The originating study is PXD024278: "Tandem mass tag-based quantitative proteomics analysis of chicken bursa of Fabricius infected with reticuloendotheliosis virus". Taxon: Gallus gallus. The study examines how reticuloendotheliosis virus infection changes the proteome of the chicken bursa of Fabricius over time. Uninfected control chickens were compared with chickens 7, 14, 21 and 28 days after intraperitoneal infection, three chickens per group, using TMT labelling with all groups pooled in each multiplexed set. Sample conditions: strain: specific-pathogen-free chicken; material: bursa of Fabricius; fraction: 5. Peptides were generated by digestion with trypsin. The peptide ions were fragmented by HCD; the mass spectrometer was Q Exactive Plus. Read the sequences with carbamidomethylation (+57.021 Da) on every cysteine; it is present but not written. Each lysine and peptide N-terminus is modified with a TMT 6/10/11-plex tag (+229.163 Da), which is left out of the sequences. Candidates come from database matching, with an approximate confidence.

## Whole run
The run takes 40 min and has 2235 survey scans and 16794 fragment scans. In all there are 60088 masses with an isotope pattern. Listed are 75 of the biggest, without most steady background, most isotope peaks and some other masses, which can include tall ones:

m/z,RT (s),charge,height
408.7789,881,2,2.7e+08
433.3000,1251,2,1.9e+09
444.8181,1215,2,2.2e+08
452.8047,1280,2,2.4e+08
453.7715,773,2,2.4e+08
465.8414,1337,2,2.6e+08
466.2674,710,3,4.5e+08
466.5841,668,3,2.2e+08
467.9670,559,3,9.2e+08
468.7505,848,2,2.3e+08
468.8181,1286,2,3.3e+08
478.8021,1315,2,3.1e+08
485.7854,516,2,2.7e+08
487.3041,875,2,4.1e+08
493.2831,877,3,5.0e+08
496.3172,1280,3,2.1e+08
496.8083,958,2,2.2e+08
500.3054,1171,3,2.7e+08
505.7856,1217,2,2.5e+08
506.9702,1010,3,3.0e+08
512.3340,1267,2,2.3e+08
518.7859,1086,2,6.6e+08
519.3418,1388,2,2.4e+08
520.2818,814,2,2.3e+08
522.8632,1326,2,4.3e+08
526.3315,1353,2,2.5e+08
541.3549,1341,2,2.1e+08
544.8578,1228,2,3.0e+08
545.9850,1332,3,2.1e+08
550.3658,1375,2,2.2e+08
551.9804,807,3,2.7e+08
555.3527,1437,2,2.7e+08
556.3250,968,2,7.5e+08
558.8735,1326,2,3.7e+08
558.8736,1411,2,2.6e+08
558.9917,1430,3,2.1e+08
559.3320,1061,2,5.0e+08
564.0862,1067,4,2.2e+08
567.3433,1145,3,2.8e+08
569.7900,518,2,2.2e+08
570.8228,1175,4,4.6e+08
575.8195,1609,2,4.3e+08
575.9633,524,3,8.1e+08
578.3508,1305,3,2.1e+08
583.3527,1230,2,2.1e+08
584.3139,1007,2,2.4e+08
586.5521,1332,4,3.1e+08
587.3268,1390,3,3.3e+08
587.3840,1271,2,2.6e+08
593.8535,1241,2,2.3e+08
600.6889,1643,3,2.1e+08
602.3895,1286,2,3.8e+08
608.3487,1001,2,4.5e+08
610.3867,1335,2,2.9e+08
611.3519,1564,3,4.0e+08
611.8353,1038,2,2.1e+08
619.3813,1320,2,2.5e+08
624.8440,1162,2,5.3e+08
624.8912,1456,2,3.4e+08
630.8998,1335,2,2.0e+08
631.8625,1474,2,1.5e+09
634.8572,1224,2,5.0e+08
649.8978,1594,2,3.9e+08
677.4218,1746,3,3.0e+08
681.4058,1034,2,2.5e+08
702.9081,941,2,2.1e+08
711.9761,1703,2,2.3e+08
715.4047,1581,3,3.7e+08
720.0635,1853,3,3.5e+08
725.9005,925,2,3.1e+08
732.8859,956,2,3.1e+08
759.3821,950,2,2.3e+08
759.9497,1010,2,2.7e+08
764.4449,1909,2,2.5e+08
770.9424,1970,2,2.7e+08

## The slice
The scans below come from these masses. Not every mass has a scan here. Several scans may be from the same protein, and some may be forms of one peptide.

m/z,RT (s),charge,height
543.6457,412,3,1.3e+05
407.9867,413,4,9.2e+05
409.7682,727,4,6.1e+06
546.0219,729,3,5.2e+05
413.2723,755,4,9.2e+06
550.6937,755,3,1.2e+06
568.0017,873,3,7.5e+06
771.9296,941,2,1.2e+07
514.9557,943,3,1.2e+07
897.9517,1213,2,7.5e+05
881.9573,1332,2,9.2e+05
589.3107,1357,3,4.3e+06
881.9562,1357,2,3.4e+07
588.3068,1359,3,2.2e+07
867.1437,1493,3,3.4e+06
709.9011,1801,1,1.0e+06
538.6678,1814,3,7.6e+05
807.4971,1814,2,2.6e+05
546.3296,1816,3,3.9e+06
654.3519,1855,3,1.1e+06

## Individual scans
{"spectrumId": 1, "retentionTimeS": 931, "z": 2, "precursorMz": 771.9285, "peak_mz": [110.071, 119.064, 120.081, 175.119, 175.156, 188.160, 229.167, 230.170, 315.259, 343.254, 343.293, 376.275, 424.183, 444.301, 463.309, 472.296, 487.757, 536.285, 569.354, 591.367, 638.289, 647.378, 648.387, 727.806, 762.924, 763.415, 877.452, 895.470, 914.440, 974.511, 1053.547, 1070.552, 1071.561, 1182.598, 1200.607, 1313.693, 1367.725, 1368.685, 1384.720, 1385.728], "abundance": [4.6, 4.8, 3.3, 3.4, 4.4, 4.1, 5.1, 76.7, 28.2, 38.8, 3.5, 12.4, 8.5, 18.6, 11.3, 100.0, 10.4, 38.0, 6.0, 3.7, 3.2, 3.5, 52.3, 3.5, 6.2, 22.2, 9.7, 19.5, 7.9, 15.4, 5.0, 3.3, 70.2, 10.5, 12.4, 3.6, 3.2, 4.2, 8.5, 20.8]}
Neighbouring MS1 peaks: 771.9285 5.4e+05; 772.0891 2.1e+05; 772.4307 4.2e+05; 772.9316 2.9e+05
Best hit: IEPPNDGQSK (prob. 99%)
Fragment ions: y1 = 376.28, y2 = 463.31, y3 = 591.37, y4 = 648.39, y5 = 763.42, y6 = 877.45, y7 = 974.51, y7++ = 487.76, y8 = 1071.56, y8++ = 536.29, y9 = 1200.61, b1 = 343.25, b2 = 472.30, b3 = 569.35, b6 = 895.47, y8-H2O = 1053.55, y9-H2O = 1182.60, a1 = 315.26, a2 = 444.30, parent-H2O++ = 762.92, int(PPND) = 424.18, cleaved tag = 230.17

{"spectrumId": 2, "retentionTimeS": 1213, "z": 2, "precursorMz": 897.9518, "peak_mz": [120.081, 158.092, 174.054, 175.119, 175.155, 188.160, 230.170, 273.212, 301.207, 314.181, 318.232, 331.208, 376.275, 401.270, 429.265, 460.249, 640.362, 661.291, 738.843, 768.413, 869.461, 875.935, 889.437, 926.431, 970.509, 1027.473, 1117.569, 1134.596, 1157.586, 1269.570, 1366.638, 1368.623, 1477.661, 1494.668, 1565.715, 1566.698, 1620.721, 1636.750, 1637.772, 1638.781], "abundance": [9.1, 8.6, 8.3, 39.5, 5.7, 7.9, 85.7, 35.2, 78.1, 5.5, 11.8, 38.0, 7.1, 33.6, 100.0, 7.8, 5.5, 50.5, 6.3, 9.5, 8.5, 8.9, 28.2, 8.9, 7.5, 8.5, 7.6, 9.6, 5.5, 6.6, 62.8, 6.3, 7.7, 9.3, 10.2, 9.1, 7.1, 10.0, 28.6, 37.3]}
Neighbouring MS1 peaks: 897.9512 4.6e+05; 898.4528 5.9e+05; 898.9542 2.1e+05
Best hit: AQPNQTTFW[Dioxidation]EGVR (prob. 90%)
Fragment ions: y1 = 175.12, y3 = 331.21, y4 = 460.25, y7 = 926.43, y8 = 1027.47, y10 = 1269.57, y11 = 1366.64, y12 = 1494.67, b1 = 301.21, b2 = 429.27, b4 = 640.36, b5 = 768.41, b6 = 869.46, b7 = 970.51, b8 = 1117.57, y1-NH3 = 158.09, y3-NH3 = 314.18, y5-NH3 = 661.29, y12-NH3 = 1477.66, y12-H2O++ = 738.84, a1 = 273.21, a2 = 401.27, parent-NH3++ = 889.44, imm. F = 120.08, cleaved tag = 230.17

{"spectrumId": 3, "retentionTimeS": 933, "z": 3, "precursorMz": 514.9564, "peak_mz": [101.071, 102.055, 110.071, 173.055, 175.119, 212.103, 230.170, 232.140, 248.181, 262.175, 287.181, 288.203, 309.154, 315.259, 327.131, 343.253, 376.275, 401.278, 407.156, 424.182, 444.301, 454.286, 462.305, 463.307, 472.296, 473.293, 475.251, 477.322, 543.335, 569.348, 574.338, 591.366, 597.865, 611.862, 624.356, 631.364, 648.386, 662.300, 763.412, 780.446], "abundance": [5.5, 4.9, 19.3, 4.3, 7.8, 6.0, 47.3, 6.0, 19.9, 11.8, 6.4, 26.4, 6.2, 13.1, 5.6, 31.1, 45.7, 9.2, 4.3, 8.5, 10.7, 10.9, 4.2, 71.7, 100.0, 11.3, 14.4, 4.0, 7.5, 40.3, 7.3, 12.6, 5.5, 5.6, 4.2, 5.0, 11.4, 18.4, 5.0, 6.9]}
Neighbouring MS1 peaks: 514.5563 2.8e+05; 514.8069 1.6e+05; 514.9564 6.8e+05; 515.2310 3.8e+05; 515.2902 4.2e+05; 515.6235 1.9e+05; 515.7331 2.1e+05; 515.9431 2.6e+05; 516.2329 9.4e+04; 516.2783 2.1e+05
The same neutral mass as scan 1, at another charge and at about the same time. Recurring here: scan 1's b1, b2, b3, y1, y2, y3, y4 and y5.
Best hit: IEPPNDGQSK (prob. 99%)
Fragment ions: y1 = 376.28, y2 = 463.31, y3 = 591.37, y4 = 648.39, y5 = 763.41, b1 = 343.25, b2 = 472.30, b3 = 569.35, b5 = 780.45, y3-NH3 = 574.34, y3-H2O++ = 287.18, y4-NH3 = 631.36, b2-H2O = 454.29, a1 = 315.26, a2 = 444.30, int(DG) = 173.06, int(PN) = 212.10, int(PPN) = 309.15, int(PND) = 327.13, int(PPND) = 424.18, imm. Q = 101.07, imm. E = 102.06, cleaved tag = 230.17

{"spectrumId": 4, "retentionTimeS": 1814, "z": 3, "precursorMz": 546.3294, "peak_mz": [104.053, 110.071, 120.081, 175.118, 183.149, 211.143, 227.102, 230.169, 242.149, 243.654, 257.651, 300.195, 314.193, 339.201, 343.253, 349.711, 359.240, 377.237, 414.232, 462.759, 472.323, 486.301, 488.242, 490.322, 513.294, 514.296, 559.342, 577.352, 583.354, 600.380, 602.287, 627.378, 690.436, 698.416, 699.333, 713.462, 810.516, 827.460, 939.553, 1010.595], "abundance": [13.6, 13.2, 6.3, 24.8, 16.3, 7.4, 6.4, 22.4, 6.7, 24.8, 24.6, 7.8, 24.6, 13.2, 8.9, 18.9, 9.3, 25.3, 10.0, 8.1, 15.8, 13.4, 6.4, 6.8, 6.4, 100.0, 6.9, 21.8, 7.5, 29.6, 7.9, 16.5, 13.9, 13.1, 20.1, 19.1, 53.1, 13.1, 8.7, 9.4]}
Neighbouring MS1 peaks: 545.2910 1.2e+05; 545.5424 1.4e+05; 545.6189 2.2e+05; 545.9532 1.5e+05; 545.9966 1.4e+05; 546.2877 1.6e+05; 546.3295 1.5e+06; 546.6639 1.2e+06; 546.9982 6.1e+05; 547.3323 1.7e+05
Best hit: FHLAEPLQLLAR (prob. 99%)
Fragment ions: y1 = 175.12, y3 = 359.24, y4 = 472.32, y5 = 600.38, y6 = 713.46, y7 = 810.52, y8 = 939.55, y9 = 1010.60, b1 = 377.24, b2 = 514.30, b2++ = 257.65, b3 = 627.38, b3++ = 314.19, b4 = 698.42, b4++ = 349.71, b5 = 827.46, b5++ = 414.23, b6++ = 462.76, y5-NH3 = 583.35, a2 = 486.30, int(PL-CO) = 183.15, int(PL) = 211.14, int(EP) = 227.10, int(LQ) = 242.15, int(PLQ) = 339.20, imm. H = 110.07, imm. F = 120.08, cleaved tag = 230.17
Likely also present: LFSLMDPNSPER (3+, m/z 545.62): y4 = 488.24, b2 = 490.32, b3 = 577.35, y5 = 602.29, b4 = 690.44

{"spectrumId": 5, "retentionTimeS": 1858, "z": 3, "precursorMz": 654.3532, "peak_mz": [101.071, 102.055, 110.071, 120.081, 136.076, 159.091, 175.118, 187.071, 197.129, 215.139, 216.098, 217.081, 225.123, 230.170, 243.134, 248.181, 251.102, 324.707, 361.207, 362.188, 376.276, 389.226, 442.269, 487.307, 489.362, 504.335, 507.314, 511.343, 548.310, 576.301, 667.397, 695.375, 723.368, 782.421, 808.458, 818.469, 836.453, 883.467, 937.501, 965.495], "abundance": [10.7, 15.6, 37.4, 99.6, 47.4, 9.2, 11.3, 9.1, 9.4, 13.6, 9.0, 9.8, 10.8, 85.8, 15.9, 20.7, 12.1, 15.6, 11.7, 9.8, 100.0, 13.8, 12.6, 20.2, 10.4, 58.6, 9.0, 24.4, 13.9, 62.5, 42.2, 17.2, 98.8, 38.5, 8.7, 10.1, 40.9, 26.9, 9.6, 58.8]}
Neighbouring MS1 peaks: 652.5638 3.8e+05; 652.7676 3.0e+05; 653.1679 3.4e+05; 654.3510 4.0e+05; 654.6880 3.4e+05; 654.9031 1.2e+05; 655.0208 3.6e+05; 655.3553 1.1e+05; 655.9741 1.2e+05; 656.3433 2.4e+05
Best hit: MSQFLELTDYQK (prob. 99%)
Fragment ions: y1 = 376.28, y2 = 504.34, y3 = 667.40, y4 = 782.42, y5 = 883.47, b1 = 361.21, b3 = 576.30, b4 = 723.37, b5 = 836.45, b6 = 965.50, y2-NH3 = 487.31, a3 = 548.31, a4 = 695.38, a5 = 808.46, a6 = 937.50, int(LT-H2O) = 197.13, int(LT) = 215.14, int(SQ) = 216.10, int(TD) = 217.08, int(LE-H2O) = 225.12, int(LE) = 243.13, imm. Q = 101.07, imm. E = 102.06, imm. F = 120.08, imm. Y = 136.08, cleaved tag = 230.17

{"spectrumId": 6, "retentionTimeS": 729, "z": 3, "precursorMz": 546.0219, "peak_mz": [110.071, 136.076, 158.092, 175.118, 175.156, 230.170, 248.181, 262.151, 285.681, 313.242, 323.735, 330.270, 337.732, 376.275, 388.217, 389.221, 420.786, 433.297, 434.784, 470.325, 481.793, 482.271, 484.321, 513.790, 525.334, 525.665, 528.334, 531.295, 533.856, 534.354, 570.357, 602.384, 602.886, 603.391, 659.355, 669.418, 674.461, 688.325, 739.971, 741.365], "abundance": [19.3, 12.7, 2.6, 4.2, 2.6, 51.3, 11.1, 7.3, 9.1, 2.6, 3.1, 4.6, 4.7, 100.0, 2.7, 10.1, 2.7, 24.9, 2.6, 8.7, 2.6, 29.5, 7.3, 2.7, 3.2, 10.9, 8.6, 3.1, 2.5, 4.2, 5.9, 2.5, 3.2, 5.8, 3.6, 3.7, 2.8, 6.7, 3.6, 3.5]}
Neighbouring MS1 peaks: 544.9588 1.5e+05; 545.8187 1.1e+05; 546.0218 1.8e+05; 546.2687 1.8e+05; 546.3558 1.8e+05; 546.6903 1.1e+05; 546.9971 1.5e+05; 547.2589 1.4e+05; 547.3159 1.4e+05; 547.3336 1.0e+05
Best hit: KSPPVVHGK (prob. 99%)
Fragment ions: y1 = 376.28, y2 = 433.30, y3 = 570.36, y3++ = 285.68, y4 = 669.42, b2 = 674.46, b2++ = 337.73, b4++ = 434.78, b5++ = 484.32, b6++ = 533.86, b7++ = 602.38, b6-NH3++ = 525.33, imm. H = 110.07, cleaved tag = 230.17, b7++ M+1 = 602.89

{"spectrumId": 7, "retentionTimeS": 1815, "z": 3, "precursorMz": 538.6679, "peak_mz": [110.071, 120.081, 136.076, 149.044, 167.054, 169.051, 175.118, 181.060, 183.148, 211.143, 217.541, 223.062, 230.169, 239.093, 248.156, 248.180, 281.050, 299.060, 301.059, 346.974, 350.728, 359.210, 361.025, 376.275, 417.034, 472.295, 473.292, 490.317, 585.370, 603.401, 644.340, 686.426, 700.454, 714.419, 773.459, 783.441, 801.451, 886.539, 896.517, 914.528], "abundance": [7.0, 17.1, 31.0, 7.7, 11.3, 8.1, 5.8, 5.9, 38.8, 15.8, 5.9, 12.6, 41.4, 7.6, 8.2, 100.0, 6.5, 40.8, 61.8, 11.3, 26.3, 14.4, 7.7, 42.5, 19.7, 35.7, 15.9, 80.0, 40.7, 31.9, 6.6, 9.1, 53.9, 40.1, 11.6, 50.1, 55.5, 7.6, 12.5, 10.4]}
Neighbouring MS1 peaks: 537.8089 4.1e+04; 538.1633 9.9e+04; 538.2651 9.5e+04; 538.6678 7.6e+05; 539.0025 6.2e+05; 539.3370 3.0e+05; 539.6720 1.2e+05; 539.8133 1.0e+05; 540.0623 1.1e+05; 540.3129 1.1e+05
Best hit: ELLESLPLNK (prob. 99%)
Fragment ions: y1 = 376.28, y2 = 490.32, y3 = 603.40, y4 = 700.45, y4++ = 350.73, b1 = 359.21, b2 = 472.30, b3 = 585.37, b4 = 714.42, b5 = 801.45, b6 = 914.53, y2-NH3 = 473.29, b5-H2O = 783.44, b6-H2O = 896.52, a4 = 686.43, a5 = 773.46, a6 = 886.54, int(LP-CO) = 183.15, int(LP) = 211.14, cleaved tag = 230.17

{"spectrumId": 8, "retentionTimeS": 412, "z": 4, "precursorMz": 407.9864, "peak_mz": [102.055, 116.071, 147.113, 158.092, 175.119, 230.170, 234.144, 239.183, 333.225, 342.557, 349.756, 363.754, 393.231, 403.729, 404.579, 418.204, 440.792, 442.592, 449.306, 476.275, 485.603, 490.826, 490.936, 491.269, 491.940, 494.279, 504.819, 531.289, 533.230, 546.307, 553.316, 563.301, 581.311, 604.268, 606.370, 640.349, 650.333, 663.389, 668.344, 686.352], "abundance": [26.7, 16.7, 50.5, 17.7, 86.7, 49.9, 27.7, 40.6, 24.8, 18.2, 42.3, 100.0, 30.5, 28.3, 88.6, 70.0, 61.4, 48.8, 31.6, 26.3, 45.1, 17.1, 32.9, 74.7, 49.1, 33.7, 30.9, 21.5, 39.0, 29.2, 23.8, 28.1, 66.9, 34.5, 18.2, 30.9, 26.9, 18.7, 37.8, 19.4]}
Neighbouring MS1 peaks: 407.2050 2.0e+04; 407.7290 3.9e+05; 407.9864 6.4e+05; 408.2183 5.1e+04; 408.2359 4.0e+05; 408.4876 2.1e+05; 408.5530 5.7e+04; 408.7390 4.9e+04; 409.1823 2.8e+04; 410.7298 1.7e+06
Best hit: RKPGQADNER (prob. 99%)
Fragment ions: y1 = 175.12, y3 = 418.20, y4 = 533.23, y5 = 604.27, b4++ = 449.31, b5+++ = 342.56, b7++ = 606.37, b7+++ = 404.58, b8++ = 663.39, b8+++ = 442.59, b9+++ = 485.60, y1-NH3 = 158.09, b2-NH3++ = 363.75, b4-NH3++ = 440.79, b5-NH3++ = 504.82, parent-NH3++++ = 403.73, imm. E = 102.06, cleaved tag = 230.17

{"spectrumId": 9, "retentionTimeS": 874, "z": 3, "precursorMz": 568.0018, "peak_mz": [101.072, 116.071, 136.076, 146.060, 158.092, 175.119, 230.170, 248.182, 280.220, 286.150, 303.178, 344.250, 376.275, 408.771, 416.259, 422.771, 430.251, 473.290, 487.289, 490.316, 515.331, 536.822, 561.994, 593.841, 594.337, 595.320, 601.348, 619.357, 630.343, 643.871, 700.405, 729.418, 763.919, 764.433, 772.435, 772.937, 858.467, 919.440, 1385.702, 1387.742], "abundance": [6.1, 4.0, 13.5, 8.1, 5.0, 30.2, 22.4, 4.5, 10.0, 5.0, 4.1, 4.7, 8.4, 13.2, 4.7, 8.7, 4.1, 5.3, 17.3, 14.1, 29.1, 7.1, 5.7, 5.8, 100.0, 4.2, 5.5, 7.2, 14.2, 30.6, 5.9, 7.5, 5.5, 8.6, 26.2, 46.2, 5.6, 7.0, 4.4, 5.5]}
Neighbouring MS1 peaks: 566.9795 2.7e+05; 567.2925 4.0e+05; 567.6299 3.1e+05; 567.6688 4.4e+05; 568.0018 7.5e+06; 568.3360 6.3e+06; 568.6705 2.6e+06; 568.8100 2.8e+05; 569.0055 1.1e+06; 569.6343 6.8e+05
Best hit: KQEEVDVIQR (prob. 99%)
Fragment ions: y1 = 175.12, y2 = 303.18, y3 = 416.26, y4 = 515.33, y6 = 729.42, y7 = 858.47, b3++ = 422.77, b4++ = 487.29, b5++ = 536.82, b6++ = 594.34, b7++ = 643.87, b8++ = 700.41, b9++ = 764.43, y1-NH3 = 158.09, y2-NH3 = 286.15, parent-H2O+++ = 561.99, imm. Q = 101.07, cleaved tag = 230.17

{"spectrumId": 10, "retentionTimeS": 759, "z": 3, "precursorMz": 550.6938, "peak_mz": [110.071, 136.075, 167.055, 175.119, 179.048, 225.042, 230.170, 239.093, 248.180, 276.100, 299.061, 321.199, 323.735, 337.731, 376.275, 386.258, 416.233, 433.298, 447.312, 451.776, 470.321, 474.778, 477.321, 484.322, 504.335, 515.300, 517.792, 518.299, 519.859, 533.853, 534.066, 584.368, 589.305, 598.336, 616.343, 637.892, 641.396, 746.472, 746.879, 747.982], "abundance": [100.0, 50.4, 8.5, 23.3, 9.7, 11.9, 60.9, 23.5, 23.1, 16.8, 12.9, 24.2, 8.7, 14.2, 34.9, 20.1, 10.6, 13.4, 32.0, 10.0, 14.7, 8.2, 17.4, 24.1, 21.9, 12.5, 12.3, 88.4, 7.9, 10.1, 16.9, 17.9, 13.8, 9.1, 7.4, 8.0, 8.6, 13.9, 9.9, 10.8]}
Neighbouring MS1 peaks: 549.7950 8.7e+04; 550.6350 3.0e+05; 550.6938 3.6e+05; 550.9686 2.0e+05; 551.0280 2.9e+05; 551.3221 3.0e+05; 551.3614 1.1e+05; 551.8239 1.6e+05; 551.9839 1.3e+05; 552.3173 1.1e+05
Best hit: KSPPVVHAK (prob. 99%)
Fragment ions: y1 = 376.28, y2 = 447.31, y3 = 584.37, b2++ = 337.73, b3++ = 386.26, b5++ = 484.32, b6++ = 533.85, b8++ = 637.89, imm. H = 110.07, cleaved tag = 230.17

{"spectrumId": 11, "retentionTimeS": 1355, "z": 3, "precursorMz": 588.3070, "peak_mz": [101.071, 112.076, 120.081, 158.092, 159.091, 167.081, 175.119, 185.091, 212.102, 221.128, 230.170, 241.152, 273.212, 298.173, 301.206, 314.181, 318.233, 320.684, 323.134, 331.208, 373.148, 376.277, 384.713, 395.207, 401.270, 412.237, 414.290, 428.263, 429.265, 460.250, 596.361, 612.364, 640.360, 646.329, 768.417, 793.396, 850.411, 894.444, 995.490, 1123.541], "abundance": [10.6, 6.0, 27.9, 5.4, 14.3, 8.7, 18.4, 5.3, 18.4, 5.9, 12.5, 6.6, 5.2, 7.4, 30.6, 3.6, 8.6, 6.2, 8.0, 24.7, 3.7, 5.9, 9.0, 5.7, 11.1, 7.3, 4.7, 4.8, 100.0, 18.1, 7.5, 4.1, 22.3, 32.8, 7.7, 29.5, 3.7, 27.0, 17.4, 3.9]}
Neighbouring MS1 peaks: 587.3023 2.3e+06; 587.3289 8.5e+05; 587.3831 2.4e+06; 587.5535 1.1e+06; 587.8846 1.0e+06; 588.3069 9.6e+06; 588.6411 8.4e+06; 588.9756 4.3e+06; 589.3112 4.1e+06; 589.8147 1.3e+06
Relative to scan 2, the neutral mass is about 31.99 Da lighter. Shared peaks include that scan's b1, b2, b4, b5, y1, y3 and y4. Shifted by that mass: that scan's y7 to 894.44, y8 to 995.49.
Best hit: AQPNQTTFWEGVR (prob. 99%)
Fragment ions: y1 = 175.12, y3 = 331.21, y4 = 460.25, y5 = 646.33, y6 = 793.40, y7 = 894.44, y8 = 995.49, y9 = 1123.54, b1 = 301.21, b2 = 429.27, b4 = 640.36, b5 = 768.42, y1-NH3 = 158.09, y3-NH3 = 314.18, b2-NH3 = 412.24, a1 = 273.21, a2 = 401.27, a4 = 612.36, int(PN) = 212.10, int(WEG) = 373.15, imm. Q = 101.07, imm. F = 120.08, imm. W = 159.09, cleaved tag = 230.17

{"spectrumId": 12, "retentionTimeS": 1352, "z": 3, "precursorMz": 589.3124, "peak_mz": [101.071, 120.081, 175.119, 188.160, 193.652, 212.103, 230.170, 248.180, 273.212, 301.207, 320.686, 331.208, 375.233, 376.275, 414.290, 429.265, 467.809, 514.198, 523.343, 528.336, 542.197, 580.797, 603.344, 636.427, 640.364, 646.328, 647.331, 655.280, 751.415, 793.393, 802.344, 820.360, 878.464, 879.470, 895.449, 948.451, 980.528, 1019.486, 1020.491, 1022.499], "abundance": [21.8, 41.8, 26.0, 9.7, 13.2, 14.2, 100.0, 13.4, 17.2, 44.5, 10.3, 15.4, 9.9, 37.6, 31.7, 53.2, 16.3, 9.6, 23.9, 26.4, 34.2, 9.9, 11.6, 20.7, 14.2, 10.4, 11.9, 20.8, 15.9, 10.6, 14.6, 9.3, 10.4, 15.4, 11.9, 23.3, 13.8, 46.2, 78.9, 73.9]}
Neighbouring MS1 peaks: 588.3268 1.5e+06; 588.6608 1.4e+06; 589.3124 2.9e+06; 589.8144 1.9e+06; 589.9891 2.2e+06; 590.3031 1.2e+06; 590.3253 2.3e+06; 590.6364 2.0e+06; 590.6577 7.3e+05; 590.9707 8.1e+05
Best hit: AQPNQTTFWEGVR at M+3 (prob. 99%)
Fragment ions: y1 = 175.12, y3 = 331.21, y5 = 646.33, y6 = 793.39, b1 = 301.21, b2 = 429.27, b4 = 640.36, a1 = 273.21, imm. Q = 101.07, imm. F = 120.08, cleaved tag = 230.17, y5 M+1 = 647.33

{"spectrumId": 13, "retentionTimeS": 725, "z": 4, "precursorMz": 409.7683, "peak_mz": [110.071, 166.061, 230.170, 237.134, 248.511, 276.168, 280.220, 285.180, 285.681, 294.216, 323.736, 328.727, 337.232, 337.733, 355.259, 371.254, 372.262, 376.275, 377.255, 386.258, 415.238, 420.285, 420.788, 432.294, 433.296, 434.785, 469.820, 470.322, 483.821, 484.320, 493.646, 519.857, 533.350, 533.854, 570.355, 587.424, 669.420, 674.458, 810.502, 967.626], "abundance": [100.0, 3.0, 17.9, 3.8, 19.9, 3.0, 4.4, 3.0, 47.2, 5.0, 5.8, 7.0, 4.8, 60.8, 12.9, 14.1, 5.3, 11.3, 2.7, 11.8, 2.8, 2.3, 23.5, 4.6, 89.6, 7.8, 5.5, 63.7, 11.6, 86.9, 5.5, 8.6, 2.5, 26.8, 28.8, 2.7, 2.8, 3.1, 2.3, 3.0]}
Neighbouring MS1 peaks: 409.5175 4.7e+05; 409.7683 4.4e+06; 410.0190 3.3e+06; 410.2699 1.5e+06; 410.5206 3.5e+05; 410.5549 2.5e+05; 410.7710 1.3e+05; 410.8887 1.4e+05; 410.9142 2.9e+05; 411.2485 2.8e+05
Same neutral mass as scan 6, in a different charge state and at about the same time. Recurring here: that scan's b4++, b5++, b6++, y1, y2, y3, y3++ and y4.
Best hit: KSPPVVHGK (prob. 99%)
Fragment ions: y1 = 376.28, y2 = 433.30, y3 = 570.36, y3++ = 285.68, y4 = 669.42, b1 = 587.42, b1++ = 294.22, b2 = 674.46, b2++ = 337.73, b3++ = 386.26, b4++ = 434.79, b5 = 967.63, b5++ = 484.32, b6++ = 533.85, b2-H2O++ = 328.73, b3-H2O++ = 377.26, int(VH) = 237.13, imm. H = 110.07, cleaved tag = 230.17

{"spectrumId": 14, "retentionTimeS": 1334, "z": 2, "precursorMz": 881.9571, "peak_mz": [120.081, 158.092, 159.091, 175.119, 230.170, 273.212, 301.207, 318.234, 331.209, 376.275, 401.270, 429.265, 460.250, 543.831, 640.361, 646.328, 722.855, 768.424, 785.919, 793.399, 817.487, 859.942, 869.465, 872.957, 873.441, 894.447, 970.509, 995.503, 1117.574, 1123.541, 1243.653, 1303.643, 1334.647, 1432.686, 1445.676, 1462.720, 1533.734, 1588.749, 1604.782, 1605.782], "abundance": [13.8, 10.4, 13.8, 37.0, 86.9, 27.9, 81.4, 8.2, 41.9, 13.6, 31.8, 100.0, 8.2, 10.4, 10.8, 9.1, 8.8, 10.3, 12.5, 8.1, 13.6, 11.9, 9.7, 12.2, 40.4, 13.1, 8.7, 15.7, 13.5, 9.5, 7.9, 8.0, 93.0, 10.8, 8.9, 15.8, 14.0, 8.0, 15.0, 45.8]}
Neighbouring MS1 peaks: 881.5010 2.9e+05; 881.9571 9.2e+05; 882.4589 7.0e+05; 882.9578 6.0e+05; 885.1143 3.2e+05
Same neutral mass as scan 11, in a different charge state and at about the same time. Recurring here: scan 11's y1, y3, y4, y5, y6, y7, y8 and y9.
Best hit: AQPNQTTFWEGVR (prob. 99%)
Fragment ions: y1 = 175.12, y3 = 331.21, y4 = 460.25, y5 = 646.33, y6 = 793.40, y7 = 894.45, y8 = 995.50, y9 = 1123.54, y11 = 1334.65, y12 = 1462.72, b1 = 301.21, b2 = 429.27, b4 = 640.36, b5 = 768.42, b6 = 869.47, b7 = 970.51, b8 = 1117.57, b9 = 1303.64, b10 = 1432.69, y1-NH3 = 158.09, y12-NH3 = 1445.68, y12-H2O++ = 722.86, a1 = 273.21, a2 = 401.27, parent-H2O++ = 872.96, parent-NH3++ = 873.44, imm. F = 120.08, imm. W = 159.09, cleaved tag = 230.17

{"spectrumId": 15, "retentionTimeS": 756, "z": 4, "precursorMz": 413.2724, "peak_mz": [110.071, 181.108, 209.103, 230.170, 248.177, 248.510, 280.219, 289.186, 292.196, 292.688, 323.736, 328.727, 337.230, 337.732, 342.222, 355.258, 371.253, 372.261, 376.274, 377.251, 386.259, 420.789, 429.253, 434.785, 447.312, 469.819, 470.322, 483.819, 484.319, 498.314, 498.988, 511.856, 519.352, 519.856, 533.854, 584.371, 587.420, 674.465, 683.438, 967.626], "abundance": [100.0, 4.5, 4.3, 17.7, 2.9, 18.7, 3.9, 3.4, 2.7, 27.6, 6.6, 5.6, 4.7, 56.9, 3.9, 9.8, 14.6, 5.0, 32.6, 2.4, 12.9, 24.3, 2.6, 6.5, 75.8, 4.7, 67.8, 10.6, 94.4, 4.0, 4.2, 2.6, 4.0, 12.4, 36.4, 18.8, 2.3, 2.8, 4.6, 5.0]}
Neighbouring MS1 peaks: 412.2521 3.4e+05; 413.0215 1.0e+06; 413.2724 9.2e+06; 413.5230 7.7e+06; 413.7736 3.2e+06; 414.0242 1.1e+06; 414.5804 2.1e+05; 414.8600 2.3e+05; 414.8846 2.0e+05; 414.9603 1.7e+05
Same neutral mass as scan 10, in a different charge state and at about the same time. Shared peaks include scan 10's b2++, b3++, b5++, b6++, y1, y2 and y3.
Best hit: KSPPVVHAK (prob. 99%)
Fragment ions: y1 = 376.27, y2 = 447.31, y3 = 584.37, y3++ = 292.69, y4 = 683.44, y4++ = 342.22, b2 = 674.47, b2++ = 337.73, b3++ = 386.26, b4++ = 434.79, b5 = 967.63, b5++ = 484.32, b6++ = 533.85, b2-H2O++ = 328.73, b3-H2O++ = 377.25, int(HA-CO) = 181.11, int(HA) = 209.10, imm. H = 110.07, cleaved tag = 230.17

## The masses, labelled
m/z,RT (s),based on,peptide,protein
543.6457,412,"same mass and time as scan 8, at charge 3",RKPGQADNER,MDN1
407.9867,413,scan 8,RKPGQADNER,MDN1
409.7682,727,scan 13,KSPPVVHGK,Ovocalyxin-32 (Q90YI1)
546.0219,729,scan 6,KSPPVVHGK,Ovocalyxin-32 (Q90YI1)
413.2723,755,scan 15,KSPPVVHAK,a variant or close relative of Ovocalyxin-32 (Q90YI1)
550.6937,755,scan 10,KSPPVVHAK,a variant or close relative of Ovocalyxin-32 (Q90YI1)
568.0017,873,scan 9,KQEEVDVIQR,MDN1
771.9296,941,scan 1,IEPPNDGQSK,HSPA4L
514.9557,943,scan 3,IEPPNDGQSK,HSPA4L
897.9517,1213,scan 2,AQPNQTTFW[Dioxidation]EGVR,THYN1
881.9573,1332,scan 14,AQPNQTTFWEGVR,THYN1
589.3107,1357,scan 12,AQPNQTTFWEGVR at M+3,THYN1
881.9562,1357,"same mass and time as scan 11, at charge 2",AQPNQTTFWEGVR,THYN1
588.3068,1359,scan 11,AQPNQTTFWEGVR,THYN1
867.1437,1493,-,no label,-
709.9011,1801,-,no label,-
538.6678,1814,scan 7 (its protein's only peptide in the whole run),ELLESLPLNK,Uncharacterized protein (Q5ZIZ9) (rests on one peptide)
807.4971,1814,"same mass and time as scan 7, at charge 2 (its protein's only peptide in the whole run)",ELLESLPLNK,Uncharacterized protein (Q5ZIZ9) (rests on one peptide)
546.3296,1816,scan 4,FHLAEPLQLLAR,MDN1
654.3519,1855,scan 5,MSQFLELTDYQK,MDN1

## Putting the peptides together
- Scans 4, 5, 8 and 9: 4 peptides of Midasin (MDN1, A0A8V0XG49). These scans cover residues 6-17, 1302-1311, 1665-1676 and 5082-5091 of its 5575 residues.
- Scans 6, 10, 13 and 15: 2 peptides of Ovocalyxin-32 (Q90YI1) or of its close relatives.